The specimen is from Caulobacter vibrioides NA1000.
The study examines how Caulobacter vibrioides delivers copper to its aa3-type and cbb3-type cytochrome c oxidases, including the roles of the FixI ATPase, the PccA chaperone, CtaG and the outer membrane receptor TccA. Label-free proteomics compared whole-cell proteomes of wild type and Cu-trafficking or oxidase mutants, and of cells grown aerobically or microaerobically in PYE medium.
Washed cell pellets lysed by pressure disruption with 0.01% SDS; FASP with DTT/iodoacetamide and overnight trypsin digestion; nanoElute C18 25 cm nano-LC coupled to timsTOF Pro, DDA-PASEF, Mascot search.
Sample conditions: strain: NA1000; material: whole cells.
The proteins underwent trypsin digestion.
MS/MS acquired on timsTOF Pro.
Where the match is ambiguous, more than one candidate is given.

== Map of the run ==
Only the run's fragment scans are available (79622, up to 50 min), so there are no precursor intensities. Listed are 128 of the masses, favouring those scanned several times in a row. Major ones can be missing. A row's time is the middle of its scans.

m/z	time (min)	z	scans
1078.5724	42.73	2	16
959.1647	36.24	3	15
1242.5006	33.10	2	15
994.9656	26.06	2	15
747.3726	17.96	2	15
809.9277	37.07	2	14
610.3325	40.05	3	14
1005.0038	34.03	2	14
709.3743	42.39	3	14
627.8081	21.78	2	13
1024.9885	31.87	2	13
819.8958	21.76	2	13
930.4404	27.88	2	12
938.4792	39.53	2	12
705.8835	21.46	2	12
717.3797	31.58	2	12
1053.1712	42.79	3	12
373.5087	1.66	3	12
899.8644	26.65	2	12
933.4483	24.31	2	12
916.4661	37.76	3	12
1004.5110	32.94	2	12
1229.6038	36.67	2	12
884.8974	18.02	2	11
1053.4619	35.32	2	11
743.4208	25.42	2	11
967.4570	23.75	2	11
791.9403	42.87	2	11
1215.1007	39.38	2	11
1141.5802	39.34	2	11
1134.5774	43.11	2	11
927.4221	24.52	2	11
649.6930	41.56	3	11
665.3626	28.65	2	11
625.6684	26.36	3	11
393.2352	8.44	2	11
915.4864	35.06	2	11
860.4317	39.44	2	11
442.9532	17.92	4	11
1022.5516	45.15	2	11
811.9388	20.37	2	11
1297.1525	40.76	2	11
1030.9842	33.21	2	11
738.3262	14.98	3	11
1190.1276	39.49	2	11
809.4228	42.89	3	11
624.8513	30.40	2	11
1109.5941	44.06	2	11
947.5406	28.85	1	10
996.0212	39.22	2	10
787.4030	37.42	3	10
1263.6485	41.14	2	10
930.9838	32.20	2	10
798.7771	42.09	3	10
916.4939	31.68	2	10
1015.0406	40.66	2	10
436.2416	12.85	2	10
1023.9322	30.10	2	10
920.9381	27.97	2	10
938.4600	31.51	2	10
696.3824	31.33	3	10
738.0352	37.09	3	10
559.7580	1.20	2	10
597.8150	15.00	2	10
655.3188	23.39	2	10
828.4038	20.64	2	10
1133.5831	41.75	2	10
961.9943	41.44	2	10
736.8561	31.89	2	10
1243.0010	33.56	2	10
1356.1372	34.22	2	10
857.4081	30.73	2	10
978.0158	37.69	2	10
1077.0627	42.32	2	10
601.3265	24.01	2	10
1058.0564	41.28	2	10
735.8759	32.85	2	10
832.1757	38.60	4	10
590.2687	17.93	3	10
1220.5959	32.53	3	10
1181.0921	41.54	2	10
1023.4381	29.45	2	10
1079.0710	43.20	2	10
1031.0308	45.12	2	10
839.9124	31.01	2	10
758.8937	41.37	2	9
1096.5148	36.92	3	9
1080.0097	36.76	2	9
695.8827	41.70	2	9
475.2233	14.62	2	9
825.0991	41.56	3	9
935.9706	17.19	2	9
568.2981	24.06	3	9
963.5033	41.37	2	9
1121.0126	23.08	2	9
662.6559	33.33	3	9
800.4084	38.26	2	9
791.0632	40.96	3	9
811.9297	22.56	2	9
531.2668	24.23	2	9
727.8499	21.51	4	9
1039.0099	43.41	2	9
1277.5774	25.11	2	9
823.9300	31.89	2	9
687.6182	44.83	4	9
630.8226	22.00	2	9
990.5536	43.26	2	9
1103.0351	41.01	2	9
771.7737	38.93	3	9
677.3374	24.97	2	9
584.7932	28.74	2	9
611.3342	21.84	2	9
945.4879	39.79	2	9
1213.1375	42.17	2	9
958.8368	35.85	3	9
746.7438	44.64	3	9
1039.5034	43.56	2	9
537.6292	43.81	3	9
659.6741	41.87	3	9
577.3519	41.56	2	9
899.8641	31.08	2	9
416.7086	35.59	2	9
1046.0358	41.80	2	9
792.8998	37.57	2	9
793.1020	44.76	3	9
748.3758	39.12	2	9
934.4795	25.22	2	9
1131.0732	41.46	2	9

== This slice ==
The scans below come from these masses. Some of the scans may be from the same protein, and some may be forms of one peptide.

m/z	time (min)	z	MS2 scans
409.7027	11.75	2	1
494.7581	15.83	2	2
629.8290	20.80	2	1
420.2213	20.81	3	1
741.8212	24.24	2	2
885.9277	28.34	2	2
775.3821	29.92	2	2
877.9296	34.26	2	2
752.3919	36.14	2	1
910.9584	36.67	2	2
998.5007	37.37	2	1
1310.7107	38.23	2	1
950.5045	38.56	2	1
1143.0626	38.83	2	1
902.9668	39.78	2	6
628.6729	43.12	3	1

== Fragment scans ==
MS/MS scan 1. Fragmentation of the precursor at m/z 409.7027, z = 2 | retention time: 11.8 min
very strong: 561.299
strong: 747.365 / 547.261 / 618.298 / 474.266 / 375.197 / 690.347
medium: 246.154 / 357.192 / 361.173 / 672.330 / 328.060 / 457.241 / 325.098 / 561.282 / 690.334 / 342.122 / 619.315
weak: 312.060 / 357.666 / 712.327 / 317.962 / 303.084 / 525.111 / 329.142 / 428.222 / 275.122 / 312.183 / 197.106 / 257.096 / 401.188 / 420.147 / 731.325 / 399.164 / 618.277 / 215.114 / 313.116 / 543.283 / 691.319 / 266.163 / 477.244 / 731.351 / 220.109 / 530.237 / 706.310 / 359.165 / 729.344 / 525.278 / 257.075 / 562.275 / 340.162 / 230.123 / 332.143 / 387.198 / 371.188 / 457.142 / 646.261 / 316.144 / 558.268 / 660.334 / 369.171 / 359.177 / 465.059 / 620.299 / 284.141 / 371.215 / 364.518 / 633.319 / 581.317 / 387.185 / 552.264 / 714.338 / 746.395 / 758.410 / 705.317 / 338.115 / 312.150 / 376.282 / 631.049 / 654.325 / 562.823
What it could be:
* AGESVEAR (confidence 99%)
From: Polar localization protein TipN (tipN, A0A0H3C899)
Fragment annotation: 246.154: y2 | 357.192: y3-H2O | 375.197: y3 | 387.185: internal SVEA | 401.188: p-NH3++ | 457.241: y4-NH3 | 474.266: y4 | 543.283: y5-H2O | 561.299: y5 | 672.330: y6-H2O | 690.347: y6 | 729.344: y7-H2O | 747.365: y7

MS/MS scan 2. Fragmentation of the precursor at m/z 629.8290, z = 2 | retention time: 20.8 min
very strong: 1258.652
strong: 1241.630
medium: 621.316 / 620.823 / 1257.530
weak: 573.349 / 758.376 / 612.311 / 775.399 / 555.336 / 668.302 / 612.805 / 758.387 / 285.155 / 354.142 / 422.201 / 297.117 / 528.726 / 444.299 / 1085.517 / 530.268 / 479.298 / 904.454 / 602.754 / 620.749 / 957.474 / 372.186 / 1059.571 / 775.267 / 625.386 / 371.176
What it could be:
* QANGISDELRR (confidence 90%)
From: Polar localization protein TipN (tipN, A0A0H3C899)
Fragment annotation: 285.155: internal NGI | 297.117: b3-NH3 | 354.142: b4-NH3 | 372.186: internal NGIS | 444.299: y3 | 555.336: y4-H2O | 573.349: y4 | 620.823: p-H2O++ | 621.316: p-NH3++ | 668.302: b7-H2O | 758.376: y6-NH3 | 775.399: y6 | 1059.571: y9 | 1258.652: p

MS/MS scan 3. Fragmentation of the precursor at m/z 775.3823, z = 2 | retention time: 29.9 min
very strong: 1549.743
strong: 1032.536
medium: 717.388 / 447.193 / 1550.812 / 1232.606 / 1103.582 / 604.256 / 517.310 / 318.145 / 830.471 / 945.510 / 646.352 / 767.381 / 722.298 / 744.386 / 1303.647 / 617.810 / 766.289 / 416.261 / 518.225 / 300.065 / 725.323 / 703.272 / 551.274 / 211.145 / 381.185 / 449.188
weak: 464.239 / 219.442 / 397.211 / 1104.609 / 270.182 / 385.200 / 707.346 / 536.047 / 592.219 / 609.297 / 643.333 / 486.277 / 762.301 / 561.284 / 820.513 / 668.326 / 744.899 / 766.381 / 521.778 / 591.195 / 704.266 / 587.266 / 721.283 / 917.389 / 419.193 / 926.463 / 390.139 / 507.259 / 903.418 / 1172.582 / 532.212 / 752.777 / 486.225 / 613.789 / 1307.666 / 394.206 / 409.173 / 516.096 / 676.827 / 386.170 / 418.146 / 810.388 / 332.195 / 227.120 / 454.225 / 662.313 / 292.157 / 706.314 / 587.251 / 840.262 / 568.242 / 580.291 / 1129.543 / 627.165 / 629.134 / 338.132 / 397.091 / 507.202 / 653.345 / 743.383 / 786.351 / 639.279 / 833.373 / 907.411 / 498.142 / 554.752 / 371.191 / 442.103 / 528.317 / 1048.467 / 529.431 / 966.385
What it could be:
* M[+15.9949]VAEASDLAETQLR (confidence 99%)
From: Polar localization protein TipN (tipN, A0A0H3C899)
Fragment annotation: 318.145: b3 | 371.191: internal VAEA | 416.261: y3 | 419.193: a4 | 447.193: b4 | 464.239: y8-H2O++ | 517.310: y4 | 518.225: b5 | 587.251: b6-H2O | 643.333: y12-H2O++ | 646.352: y5 | 717.388: y6 | 743.383: p-CH4SO++ | 766.381: p-H2O++ | 830.471: y7 | 833.373: b8 | 945.510: y8 | 1032.536: y9 | 1103.582: y10 | 1232.606: y11 | 1303.647: y12 | 1549.743: p

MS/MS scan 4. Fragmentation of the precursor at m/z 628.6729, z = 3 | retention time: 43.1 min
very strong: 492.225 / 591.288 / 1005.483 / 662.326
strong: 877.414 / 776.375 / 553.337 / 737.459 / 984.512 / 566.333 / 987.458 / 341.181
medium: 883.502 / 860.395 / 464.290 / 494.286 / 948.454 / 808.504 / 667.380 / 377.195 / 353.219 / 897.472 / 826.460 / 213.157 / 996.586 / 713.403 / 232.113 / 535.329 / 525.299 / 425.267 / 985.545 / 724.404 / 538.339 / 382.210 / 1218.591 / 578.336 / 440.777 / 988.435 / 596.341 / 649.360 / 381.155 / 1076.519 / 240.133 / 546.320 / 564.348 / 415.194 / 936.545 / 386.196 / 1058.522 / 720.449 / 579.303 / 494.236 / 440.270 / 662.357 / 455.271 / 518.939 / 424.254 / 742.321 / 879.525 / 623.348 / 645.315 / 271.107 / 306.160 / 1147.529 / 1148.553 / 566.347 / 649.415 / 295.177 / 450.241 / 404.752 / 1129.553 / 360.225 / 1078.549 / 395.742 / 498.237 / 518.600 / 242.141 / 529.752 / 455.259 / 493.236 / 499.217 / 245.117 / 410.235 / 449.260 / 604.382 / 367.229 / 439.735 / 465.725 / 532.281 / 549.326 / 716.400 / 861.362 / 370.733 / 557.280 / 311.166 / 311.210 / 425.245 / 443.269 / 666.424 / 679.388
What it could be:
* LVTPAALAAAGATNAVDAMR (confidence 99%)
From: Polar localization protein TipN (tipN, A0A0H3C899)
Fragment annotation: 213.157: b2 | 240.133: internal PAA | 306.160: y2 | 341.181: internal TPAA | 353.219: internal PAAL | 377.195: y3 | 424.254: internal PAALA | 464.290: b5-H2O | 465.725: y9-H2O++ | 492.225: y4 | 494.236: y10-H2O++ | 529.752: y11-H2O++ | 535.329: b6-H2O | 553.337: b6 | 591.288: y5 | 645.315: y6-NH3 | 662.326: y6 | 666.424: b7 | 737.459: b8 | 776.375: y7 | 808.504: b9 | 860.395: y8-NH3 | 877.414: y8 | 879.525: b10 | 936.545: b11 | 948.454: y9 | 987.458: y10-H2O | 988.435: y10-NH3 | 1005.483: y10 | 1058.522: y11-H2O | 1076.519: y11 | 1129.553: y12-H2O | 1218.591: y13

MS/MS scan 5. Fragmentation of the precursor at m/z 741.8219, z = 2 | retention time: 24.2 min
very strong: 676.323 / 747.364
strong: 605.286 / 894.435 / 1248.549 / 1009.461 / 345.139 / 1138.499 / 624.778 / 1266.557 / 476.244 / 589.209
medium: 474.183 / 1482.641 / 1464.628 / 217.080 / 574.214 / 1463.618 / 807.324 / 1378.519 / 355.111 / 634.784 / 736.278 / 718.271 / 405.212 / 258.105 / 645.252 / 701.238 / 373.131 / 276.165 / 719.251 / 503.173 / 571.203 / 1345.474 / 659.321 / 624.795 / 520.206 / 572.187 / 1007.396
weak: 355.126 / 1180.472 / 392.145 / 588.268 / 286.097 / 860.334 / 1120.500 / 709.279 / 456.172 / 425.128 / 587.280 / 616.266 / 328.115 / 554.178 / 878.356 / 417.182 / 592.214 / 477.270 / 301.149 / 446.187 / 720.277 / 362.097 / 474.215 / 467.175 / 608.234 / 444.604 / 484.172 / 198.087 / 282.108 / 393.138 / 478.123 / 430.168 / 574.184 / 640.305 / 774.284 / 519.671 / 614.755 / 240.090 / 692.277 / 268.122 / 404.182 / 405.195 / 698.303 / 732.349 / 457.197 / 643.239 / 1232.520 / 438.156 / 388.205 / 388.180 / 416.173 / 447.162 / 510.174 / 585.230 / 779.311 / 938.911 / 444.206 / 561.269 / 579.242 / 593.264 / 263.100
What it could be:
* SEQEDFAAEAETR (confidence 99%)
From: Polar localization protein TipN (tipN, A0A0H3C899)
Fragment annotation: 217.080: b2 | 263.100: internal DF | 276.165: y2 | 328.115: b3-NH3 | 345.139: b3 | 388.180: y3-NH3 | 392.145: internal EDF | 405.212: y3 | 446.187: a4 | 456.172: b4-H2O | 474.183: b4 | 476.244: y4 | 520.206: internal QEDF | 571.203: b5-H2O | 572.187: b5-NH3 | 587.280: y5-H2O | 588.268: y5-NH3 | 589.209: b5 | 605.286: y5 | 624.778: y11-H2O++ | 676.323: y6 | 698.303: y12++ | 718.271: b6-H2O | 719.251: b6-NH3 | 736.278: b6 | 747.364: y7 | 807.324: b7 | 860.334: b8-H2O | 878.356: b8 | 894.435: y8 | 1007.396: b9 | 1009.461: y9 | 1120.500: y10-H2O | 1138.499: y10 | 1248.549: y11-H2O | 1266.557: y11

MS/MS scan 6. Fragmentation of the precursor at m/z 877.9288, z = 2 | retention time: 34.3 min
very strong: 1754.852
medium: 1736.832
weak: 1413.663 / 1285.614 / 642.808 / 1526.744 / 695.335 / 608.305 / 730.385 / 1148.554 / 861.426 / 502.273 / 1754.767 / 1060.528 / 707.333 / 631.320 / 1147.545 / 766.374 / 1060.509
What it could be:
* DIIEHSAQMVEQAGAR (confidence 99%)
From: Polar localization protein TipN (tipN, A0A0H3C899)
Fragment annotation: 502.273: y5 | 608.305: b5 | 631.320: y6 | 642.808: y12++ | 695.335: b6 | 707.333: y13++ | 730.385: y7 | 766.374: b7 | 861.426: y8 | 1060.528: y10 | 1147.545: y11 | 1413.663: y13 | 1526.744: y14 | 1754.852: p

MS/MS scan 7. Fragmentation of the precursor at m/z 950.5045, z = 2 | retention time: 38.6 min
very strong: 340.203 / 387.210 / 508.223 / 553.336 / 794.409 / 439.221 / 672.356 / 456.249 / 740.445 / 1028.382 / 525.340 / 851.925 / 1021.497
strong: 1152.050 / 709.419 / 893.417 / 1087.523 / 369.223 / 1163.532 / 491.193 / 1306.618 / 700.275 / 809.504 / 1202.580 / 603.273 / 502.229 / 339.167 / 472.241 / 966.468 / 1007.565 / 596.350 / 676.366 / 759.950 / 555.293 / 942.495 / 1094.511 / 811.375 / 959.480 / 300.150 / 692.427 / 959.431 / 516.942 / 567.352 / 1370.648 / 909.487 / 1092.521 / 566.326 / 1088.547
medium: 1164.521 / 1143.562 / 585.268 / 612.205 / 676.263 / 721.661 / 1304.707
Compared with scan 4, the neutral mass is about 16.00 Da heavier. The peaks in common include that scan's b6. Shifted by that mass: scan 4's y4 to 508.223, y8 to 893.417, y11 to 1092.521.
What it could be:
* LVTPAALAAAGATNAVDAM[+15.9949]R (confidence 90%)
From: Polar localization protein TipN (tipN, A0A0H3C899)
Fragment annotation: 491.193: y4-NH3 | 502.229: y10-H2O++ | 508.223: y4 | 525.340: a6 | 553.336: b6 | 893.417: y8 | 1092.521: y11 | 1163.532: y12

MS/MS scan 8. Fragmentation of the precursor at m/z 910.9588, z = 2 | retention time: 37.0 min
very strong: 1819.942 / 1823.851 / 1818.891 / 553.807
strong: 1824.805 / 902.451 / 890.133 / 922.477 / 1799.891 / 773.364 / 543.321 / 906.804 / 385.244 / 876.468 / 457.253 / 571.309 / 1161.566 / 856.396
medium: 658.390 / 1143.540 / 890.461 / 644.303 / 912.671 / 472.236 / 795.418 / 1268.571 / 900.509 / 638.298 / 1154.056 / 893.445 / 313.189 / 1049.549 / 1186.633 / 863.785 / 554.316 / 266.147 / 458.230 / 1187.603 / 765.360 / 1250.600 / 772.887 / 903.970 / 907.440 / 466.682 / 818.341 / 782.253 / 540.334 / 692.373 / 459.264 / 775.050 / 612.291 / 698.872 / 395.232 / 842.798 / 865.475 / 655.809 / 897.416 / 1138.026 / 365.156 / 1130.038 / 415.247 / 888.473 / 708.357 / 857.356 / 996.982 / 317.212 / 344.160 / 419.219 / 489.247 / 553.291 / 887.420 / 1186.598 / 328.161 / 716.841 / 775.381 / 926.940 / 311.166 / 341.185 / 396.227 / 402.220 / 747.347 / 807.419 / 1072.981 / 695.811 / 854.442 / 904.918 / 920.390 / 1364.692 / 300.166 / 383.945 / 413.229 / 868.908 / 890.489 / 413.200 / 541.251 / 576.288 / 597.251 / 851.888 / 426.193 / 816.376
What it could be:
* VGATELSDTASMGAEILR (confidence 45%)
* VGATELSDTAAM[+15.9949]GAEILR (confidence 15%)
Fragment annotation, assuming the first: 311.166: b4-H2O | 458.230: b5 | 553.291: b6-H2O | 571.309: b6 | 658.390: y6 | 773.364: b8 | 856.396: b9-H2O | 876.468: y8 | 902.451: p-NH3++ | 1250.600: y12

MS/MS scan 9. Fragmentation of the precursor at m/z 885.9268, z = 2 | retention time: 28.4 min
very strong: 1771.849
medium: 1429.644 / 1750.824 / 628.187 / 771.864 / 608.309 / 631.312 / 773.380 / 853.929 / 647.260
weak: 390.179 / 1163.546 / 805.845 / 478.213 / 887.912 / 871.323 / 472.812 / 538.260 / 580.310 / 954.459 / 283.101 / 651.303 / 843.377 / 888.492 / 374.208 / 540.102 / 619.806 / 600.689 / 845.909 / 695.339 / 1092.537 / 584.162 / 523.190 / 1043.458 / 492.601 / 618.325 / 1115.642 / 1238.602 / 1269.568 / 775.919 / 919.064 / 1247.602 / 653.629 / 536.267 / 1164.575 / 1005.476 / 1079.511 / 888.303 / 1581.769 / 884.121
Relative to scan 6, this peptide measures about 16.00 Da heavier. Shared peaks include scan 6's b5, b6 and y6. Shifted by that mass: that scan's y11 to 1163.546, y13 to 1429.644.
What it could be:
* DIIEHSAQM[+15.9949]VEQAGAR (confidence 99%)
From: Polar localization protein TipN (tipN, A0A0H3C899)
Fragment annotation: 374.208: y4 | 580.310: a5 | 608.309: b5 | 631.312: y6 | 695.339: b6 | 771.864: y14++ | 853.929: p-CH4SO++ | 1005.476: y9 | 1163.546: y11 | 1269.568: b11 | 1429.644: y13

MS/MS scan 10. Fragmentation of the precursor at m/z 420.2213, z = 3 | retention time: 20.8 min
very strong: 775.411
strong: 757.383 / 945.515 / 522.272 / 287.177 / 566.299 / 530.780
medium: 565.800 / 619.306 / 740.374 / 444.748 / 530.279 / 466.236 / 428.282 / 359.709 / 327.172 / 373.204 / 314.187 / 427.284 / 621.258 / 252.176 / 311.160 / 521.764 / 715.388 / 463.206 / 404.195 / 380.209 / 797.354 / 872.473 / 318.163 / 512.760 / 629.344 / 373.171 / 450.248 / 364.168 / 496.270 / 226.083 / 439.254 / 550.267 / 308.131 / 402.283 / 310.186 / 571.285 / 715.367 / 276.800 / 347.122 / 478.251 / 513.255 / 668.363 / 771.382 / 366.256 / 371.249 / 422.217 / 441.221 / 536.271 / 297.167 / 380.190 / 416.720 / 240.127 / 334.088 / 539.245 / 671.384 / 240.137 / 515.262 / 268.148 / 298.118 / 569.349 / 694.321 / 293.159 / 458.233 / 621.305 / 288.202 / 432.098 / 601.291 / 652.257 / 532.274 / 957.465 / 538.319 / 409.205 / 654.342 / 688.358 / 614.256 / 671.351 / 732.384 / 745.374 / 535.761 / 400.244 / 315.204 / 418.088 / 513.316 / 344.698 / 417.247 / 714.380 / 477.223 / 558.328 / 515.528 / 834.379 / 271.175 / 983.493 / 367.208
What it could be:
* QANGISDELRR (confidence 99%)
From: Polar localization protein TipN (tipN, A0A0H3C899)
Fragment annotation: 287.177: y4++ | 373.171: internal GISD | 427.284: y3-NH3 | 444.748: y7++ | 466.236: b5-H2O | 521.764: y9-NH3++ | 530.279: y9++ | 565.800: y10++ | 566.299: y10++ 13C | 571.285: b6 | 671.351: y5-NH3 | 775.411: y6 | 797.354: b8-H2O | 945.515: y8

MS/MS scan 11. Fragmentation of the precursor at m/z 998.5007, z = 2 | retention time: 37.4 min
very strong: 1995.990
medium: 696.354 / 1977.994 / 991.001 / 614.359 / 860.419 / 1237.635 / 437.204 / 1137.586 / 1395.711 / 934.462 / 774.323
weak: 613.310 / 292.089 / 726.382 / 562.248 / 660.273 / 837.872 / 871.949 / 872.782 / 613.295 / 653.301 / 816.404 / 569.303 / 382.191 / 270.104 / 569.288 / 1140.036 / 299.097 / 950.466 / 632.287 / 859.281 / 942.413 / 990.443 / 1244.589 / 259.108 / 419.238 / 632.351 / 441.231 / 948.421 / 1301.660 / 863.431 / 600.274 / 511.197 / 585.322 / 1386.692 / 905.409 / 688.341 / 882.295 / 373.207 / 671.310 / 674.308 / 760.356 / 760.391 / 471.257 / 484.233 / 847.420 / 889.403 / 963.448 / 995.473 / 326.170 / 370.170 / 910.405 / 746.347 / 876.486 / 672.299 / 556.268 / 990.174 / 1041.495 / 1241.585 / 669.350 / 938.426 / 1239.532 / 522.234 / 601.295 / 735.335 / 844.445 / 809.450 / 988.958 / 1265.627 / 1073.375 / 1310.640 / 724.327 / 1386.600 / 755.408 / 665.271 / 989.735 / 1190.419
What it could be:
* QPLDFSATPTEIPPEEPK (confidence 90%)
From: Polar localization protein TipN (tipN, A0A0H3C899)
Fragment annotation: 373.207: y3 | 437.204: b4-NH3 | 484.233: y4-H2O | 601.295: b5 | 671.310: b6-NH3 | 688.341: b6 | 696.354: y6 | 809.450: y7 | 860.419: b8 | 934.462: y17++ | 1041.495: b10-NH3 | 1237.635: y11 | 1395.711: y13 | 1995.990: p

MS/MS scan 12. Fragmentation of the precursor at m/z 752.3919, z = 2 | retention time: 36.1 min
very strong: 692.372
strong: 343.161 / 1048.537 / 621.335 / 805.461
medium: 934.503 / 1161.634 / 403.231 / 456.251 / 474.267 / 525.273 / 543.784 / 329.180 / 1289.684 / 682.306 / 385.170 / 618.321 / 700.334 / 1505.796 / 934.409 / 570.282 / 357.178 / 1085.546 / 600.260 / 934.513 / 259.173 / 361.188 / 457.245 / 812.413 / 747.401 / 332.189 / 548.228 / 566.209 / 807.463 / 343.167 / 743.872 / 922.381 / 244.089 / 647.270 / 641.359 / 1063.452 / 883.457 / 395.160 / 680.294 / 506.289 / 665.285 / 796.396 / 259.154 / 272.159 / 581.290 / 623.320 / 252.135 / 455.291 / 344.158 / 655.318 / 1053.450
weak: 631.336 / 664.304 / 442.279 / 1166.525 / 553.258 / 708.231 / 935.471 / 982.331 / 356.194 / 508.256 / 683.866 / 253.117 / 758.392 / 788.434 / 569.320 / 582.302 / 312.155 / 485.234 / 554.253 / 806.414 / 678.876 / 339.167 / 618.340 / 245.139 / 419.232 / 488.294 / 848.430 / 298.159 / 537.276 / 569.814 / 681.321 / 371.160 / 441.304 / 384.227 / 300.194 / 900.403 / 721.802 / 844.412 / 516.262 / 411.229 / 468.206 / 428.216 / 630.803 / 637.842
What it could be:
* VDQLNEIAFAAGQK (confidence 99%)
From: Polar localization protein TipN (tipN, A0A0H3C899)
Fragment annotation: 332.189: y3 | 343.161: b3 | 356.194: internal QLN | 357.178: internal DQL | 361.188: internal AFAA | 403.231: y4 | 428.216: internal NEIA | 456.251: b4 | 457.245: y5-NH3 | 474.267: y5 | 485.234: internal QLNE | 516.262: y10-NH3++ | 553.258: b5-NH3 | 570.282: b5 | 621.335: y6 | 681.321: b6-H2O | 682.306: b6-NH3 | 692.372: y7 | 743.872: p-NH3++ | 788.434: y8-NH3 | 805.461: y8 | 812.413: b7 | 883.457: b8 | 934.503: y9 | 1048.537: y10 | 1161.634: y11 | 1289.684: y12

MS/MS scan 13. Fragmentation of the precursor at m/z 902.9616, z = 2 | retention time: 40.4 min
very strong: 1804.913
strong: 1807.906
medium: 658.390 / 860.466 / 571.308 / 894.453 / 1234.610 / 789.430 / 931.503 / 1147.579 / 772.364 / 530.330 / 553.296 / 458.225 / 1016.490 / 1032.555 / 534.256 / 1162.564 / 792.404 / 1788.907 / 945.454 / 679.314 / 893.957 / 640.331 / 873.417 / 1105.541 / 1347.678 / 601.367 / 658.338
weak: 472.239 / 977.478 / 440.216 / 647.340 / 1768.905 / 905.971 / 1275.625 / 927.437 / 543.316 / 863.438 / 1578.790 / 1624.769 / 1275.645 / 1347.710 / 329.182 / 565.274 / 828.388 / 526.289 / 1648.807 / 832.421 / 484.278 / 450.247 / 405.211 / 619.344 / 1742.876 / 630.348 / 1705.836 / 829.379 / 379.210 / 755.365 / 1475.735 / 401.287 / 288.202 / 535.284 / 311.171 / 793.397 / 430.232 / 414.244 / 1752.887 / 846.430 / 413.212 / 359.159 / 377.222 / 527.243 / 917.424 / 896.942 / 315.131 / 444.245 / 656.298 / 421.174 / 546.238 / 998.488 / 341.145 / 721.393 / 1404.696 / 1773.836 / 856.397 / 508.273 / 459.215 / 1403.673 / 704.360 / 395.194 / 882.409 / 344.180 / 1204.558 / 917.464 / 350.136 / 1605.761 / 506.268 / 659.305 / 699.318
What it could be:
* VGATELSDTAAMGAEILR (confidence 99%)
From: Polar localization protein TipN (tipN, A0A0H3C899)
Fragment annotation: 288.202: y2 | 311.171: b4-H2O | 329.182: b4 | 344.180: internal TEL | 359.159: internal GATE | 401.287: y3 | 430.232: a5 | 440.216: b5-H2O | 458.225: b5 | 530.330: y4 | 543.316: a6 | 553.296: b6-H2O | 571.308: b6 | 601.367: y5 | 630.348: a7 | 640.331: b7-H2O | 658.338: b7 | 658.390: y6 | 789.430: y7 | 856.397: b9-H2O | 860.466: y8 | 893.957: p-H2O++ | 894.453: p-NH3++ | 917.464: a10 | 927.437: b10-H2O | 931.503: y9 | 945.454: b10 | 998.488: b11-H2O | 1016.490: b11 | 1032.555: y10 | 1147.579: y11 | 1204.558: b13 | 1234.610: y12 | 1648.807: y16 | 1705.836: y17 | 1804.913: p

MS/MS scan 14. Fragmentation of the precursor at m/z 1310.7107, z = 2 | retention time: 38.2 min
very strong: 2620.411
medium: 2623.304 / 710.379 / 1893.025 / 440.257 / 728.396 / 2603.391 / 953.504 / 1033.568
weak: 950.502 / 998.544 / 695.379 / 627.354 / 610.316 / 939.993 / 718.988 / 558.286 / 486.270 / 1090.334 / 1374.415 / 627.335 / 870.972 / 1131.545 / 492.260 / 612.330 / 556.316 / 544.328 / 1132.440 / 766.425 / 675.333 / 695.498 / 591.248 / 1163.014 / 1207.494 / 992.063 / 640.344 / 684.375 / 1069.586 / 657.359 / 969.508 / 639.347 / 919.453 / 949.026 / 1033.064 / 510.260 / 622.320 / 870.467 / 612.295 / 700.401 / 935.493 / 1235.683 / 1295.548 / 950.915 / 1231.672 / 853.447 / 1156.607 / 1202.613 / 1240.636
What it could be:
* VANSLAATPQPPAPILEPSAPSAPPAR (confidence 90%)
From: Polar localization protein TipN (tipN, A0A0H3C899)
Fragment annotation: 440.257: y4 | 556.316: b6 | 610.316: b7-NH3 | 627.354: b7 | 695.379: y7 | 700.401: a8 | 710.379: b8-H2O | 728.396: b8 | 766.425: y8 | 853.447: y9 | 935.493: b10-H2O | 950.502: y10 | 953.504: b10 | 1033.064: y21++ | 1893.025: y19 | 2620.411: p

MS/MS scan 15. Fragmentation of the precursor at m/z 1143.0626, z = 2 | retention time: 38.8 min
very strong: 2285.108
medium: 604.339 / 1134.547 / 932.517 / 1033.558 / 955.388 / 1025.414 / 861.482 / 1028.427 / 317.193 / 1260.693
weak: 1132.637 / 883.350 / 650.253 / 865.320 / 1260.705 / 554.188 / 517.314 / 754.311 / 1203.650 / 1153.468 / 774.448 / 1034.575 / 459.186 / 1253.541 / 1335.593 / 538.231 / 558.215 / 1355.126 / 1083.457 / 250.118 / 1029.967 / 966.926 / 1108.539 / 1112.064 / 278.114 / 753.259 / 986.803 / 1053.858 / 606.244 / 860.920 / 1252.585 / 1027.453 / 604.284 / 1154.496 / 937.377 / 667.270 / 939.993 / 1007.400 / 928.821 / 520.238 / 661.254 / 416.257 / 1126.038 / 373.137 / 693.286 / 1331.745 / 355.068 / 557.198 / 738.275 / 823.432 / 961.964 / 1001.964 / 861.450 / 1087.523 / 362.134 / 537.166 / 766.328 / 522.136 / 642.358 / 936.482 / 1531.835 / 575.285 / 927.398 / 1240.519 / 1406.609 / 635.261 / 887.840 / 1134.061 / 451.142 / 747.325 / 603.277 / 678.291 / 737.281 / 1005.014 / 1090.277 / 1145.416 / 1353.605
What it could be:
* NYEM[+15.9949]LSEAAGAVTASGISTVAAR (confidence 99%)
From: Polar localization protein TipN (tipN, A0A0H3C899)
Fragment annotation: 250.118: a2 | 278.114: b2 | 317.193: y3 | 416.257: y4 | 517.314: y5 | 537.166: b4-NH3 | 554.188: b4 | 603.277: b5-CH4SO | 604.339: y6 | 650.253: b5-NH3 | 667.270: b5 | 737.281: b6-NH3 | 754.311: b6 | 774.448: y8 | 861.482: y9 | 883.350: b7 | 932.517: y10 | 937.377: b8-NH3 | 939.993: y20++ | 1007.400: b9-H2O | 1025.414: b9 | 1033.558: y11 | 1132.637: y12 | 1134.061: p-H2O++ | 1134.547: p-NH3++ | 1153.468: b11 | 1203.650: y13 | 1260.693: y14 | 1331.745: y15 | 1335.593: b13-H2O | 1353.605: b13 | 1406.609: b14-H2O | 1531.835: y17 | 2285.108: p

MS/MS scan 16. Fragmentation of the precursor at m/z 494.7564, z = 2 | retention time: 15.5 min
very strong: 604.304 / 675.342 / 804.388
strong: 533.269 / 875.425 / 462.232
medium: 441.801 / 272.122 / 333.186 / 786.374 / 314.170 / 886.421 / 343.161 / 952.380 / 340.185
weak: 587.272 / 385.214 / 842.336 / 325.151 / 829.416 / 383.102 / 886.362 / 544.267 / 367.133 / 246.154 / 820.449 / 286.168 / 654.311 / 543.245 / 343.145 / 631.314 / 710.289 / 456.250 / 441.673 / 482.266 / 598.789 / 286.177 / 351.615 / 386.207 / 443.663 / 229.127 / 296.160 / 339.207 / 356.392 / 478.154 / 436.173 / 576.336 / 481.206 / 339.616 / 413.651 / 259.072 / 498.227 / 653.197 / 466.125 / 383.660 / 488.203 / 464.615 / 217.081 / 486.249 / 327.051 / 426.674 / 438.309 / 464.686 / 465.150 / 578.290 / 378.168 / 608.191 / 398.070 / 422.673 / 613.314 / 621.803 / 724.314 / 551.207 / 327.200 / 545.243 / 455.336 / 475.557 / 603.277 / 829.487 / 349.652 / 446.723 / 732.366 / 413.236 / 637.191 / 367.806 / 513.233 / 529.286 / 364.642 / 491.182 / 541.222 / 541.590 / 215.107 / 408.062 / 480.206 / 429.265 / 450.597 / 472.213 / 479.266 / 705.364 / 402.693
What it could be:
* LAEAAAESAR (confidence 99%)
From: Polar localization protein TipN (tipN, A0A0H3C899)
Fragment annotation: 217.081: internal ES | 229.127: y2-NH3 | 246.154: y2 | 286.177: a3 | 296.160: b3-H2O | 314.170: b3 | 333.186: y3 | 343.161: internal AEAA | 385.214: b4 | 402.693: y8++ | 456.250: b5 | 462.232: y4 | 486.249: p-NH3++ | 533.269: y5 | 587.272: y6-NH3 | 604.304: y6 | 675.342: y7 | 786.374: y8-H2O | 804.388: y8 | 875.425: y9

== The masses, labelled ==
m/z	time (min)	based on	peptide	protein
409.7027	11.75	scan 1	AGESVEAR	tipN
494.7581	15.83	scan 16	LAEAAAESAR	tipN
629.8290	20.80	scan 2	QANGISDELRR	tipN
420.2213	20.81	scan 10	QANGISDELRR	tipN
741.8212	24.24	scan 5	SEQEDFAAEAETR	tipN
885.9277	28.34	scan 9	DIIEHSAQM[+15.9949]VEQAGAR	tipN
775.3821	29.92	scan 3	M[+15.9949]VAEASDLAETQLR	tipN
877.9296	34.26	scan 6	DIIEHSAQMVEQAGAR	tipN
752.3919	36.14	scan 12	VDQLNEIAFAAGQK	tipN
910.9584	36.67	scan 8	VGATELSDTASMGAEILR (only a guess)	-
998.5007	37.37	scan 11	QPLDFSATPTEIPPEEPK	tipN
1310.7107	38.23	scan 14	VANSLAATPQPPAPILEPSAPSAPPAR	tipN
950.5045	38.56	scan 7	LVTPAALAAAGATNAVDAM[+15.9949]R	tipN
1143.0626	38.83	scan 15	NYEM[+15.9949]LSEAAGAVTASGISTVAAR	tipN
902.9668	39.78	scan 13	VGATELSDTAAMGAEILR	tipN
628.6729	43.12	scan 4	LVTPAALAAAGATNAVDAMR	tipN

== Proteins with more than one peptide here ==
- Scans 1, 2, 3, 4, 5, 6, 7, 9, 10, 11, 12, 13, 14, 15 and 16: 12 peptides of Polar localization protein TipN (tipN, A0A0H3C899). These scans cover residues 7-24, 86-112, 206-216, 224-243, 274-283, 323-336, 408-420, 433-450, 514-521, 529-542, 556-571 and 651-673 of its 882 residues.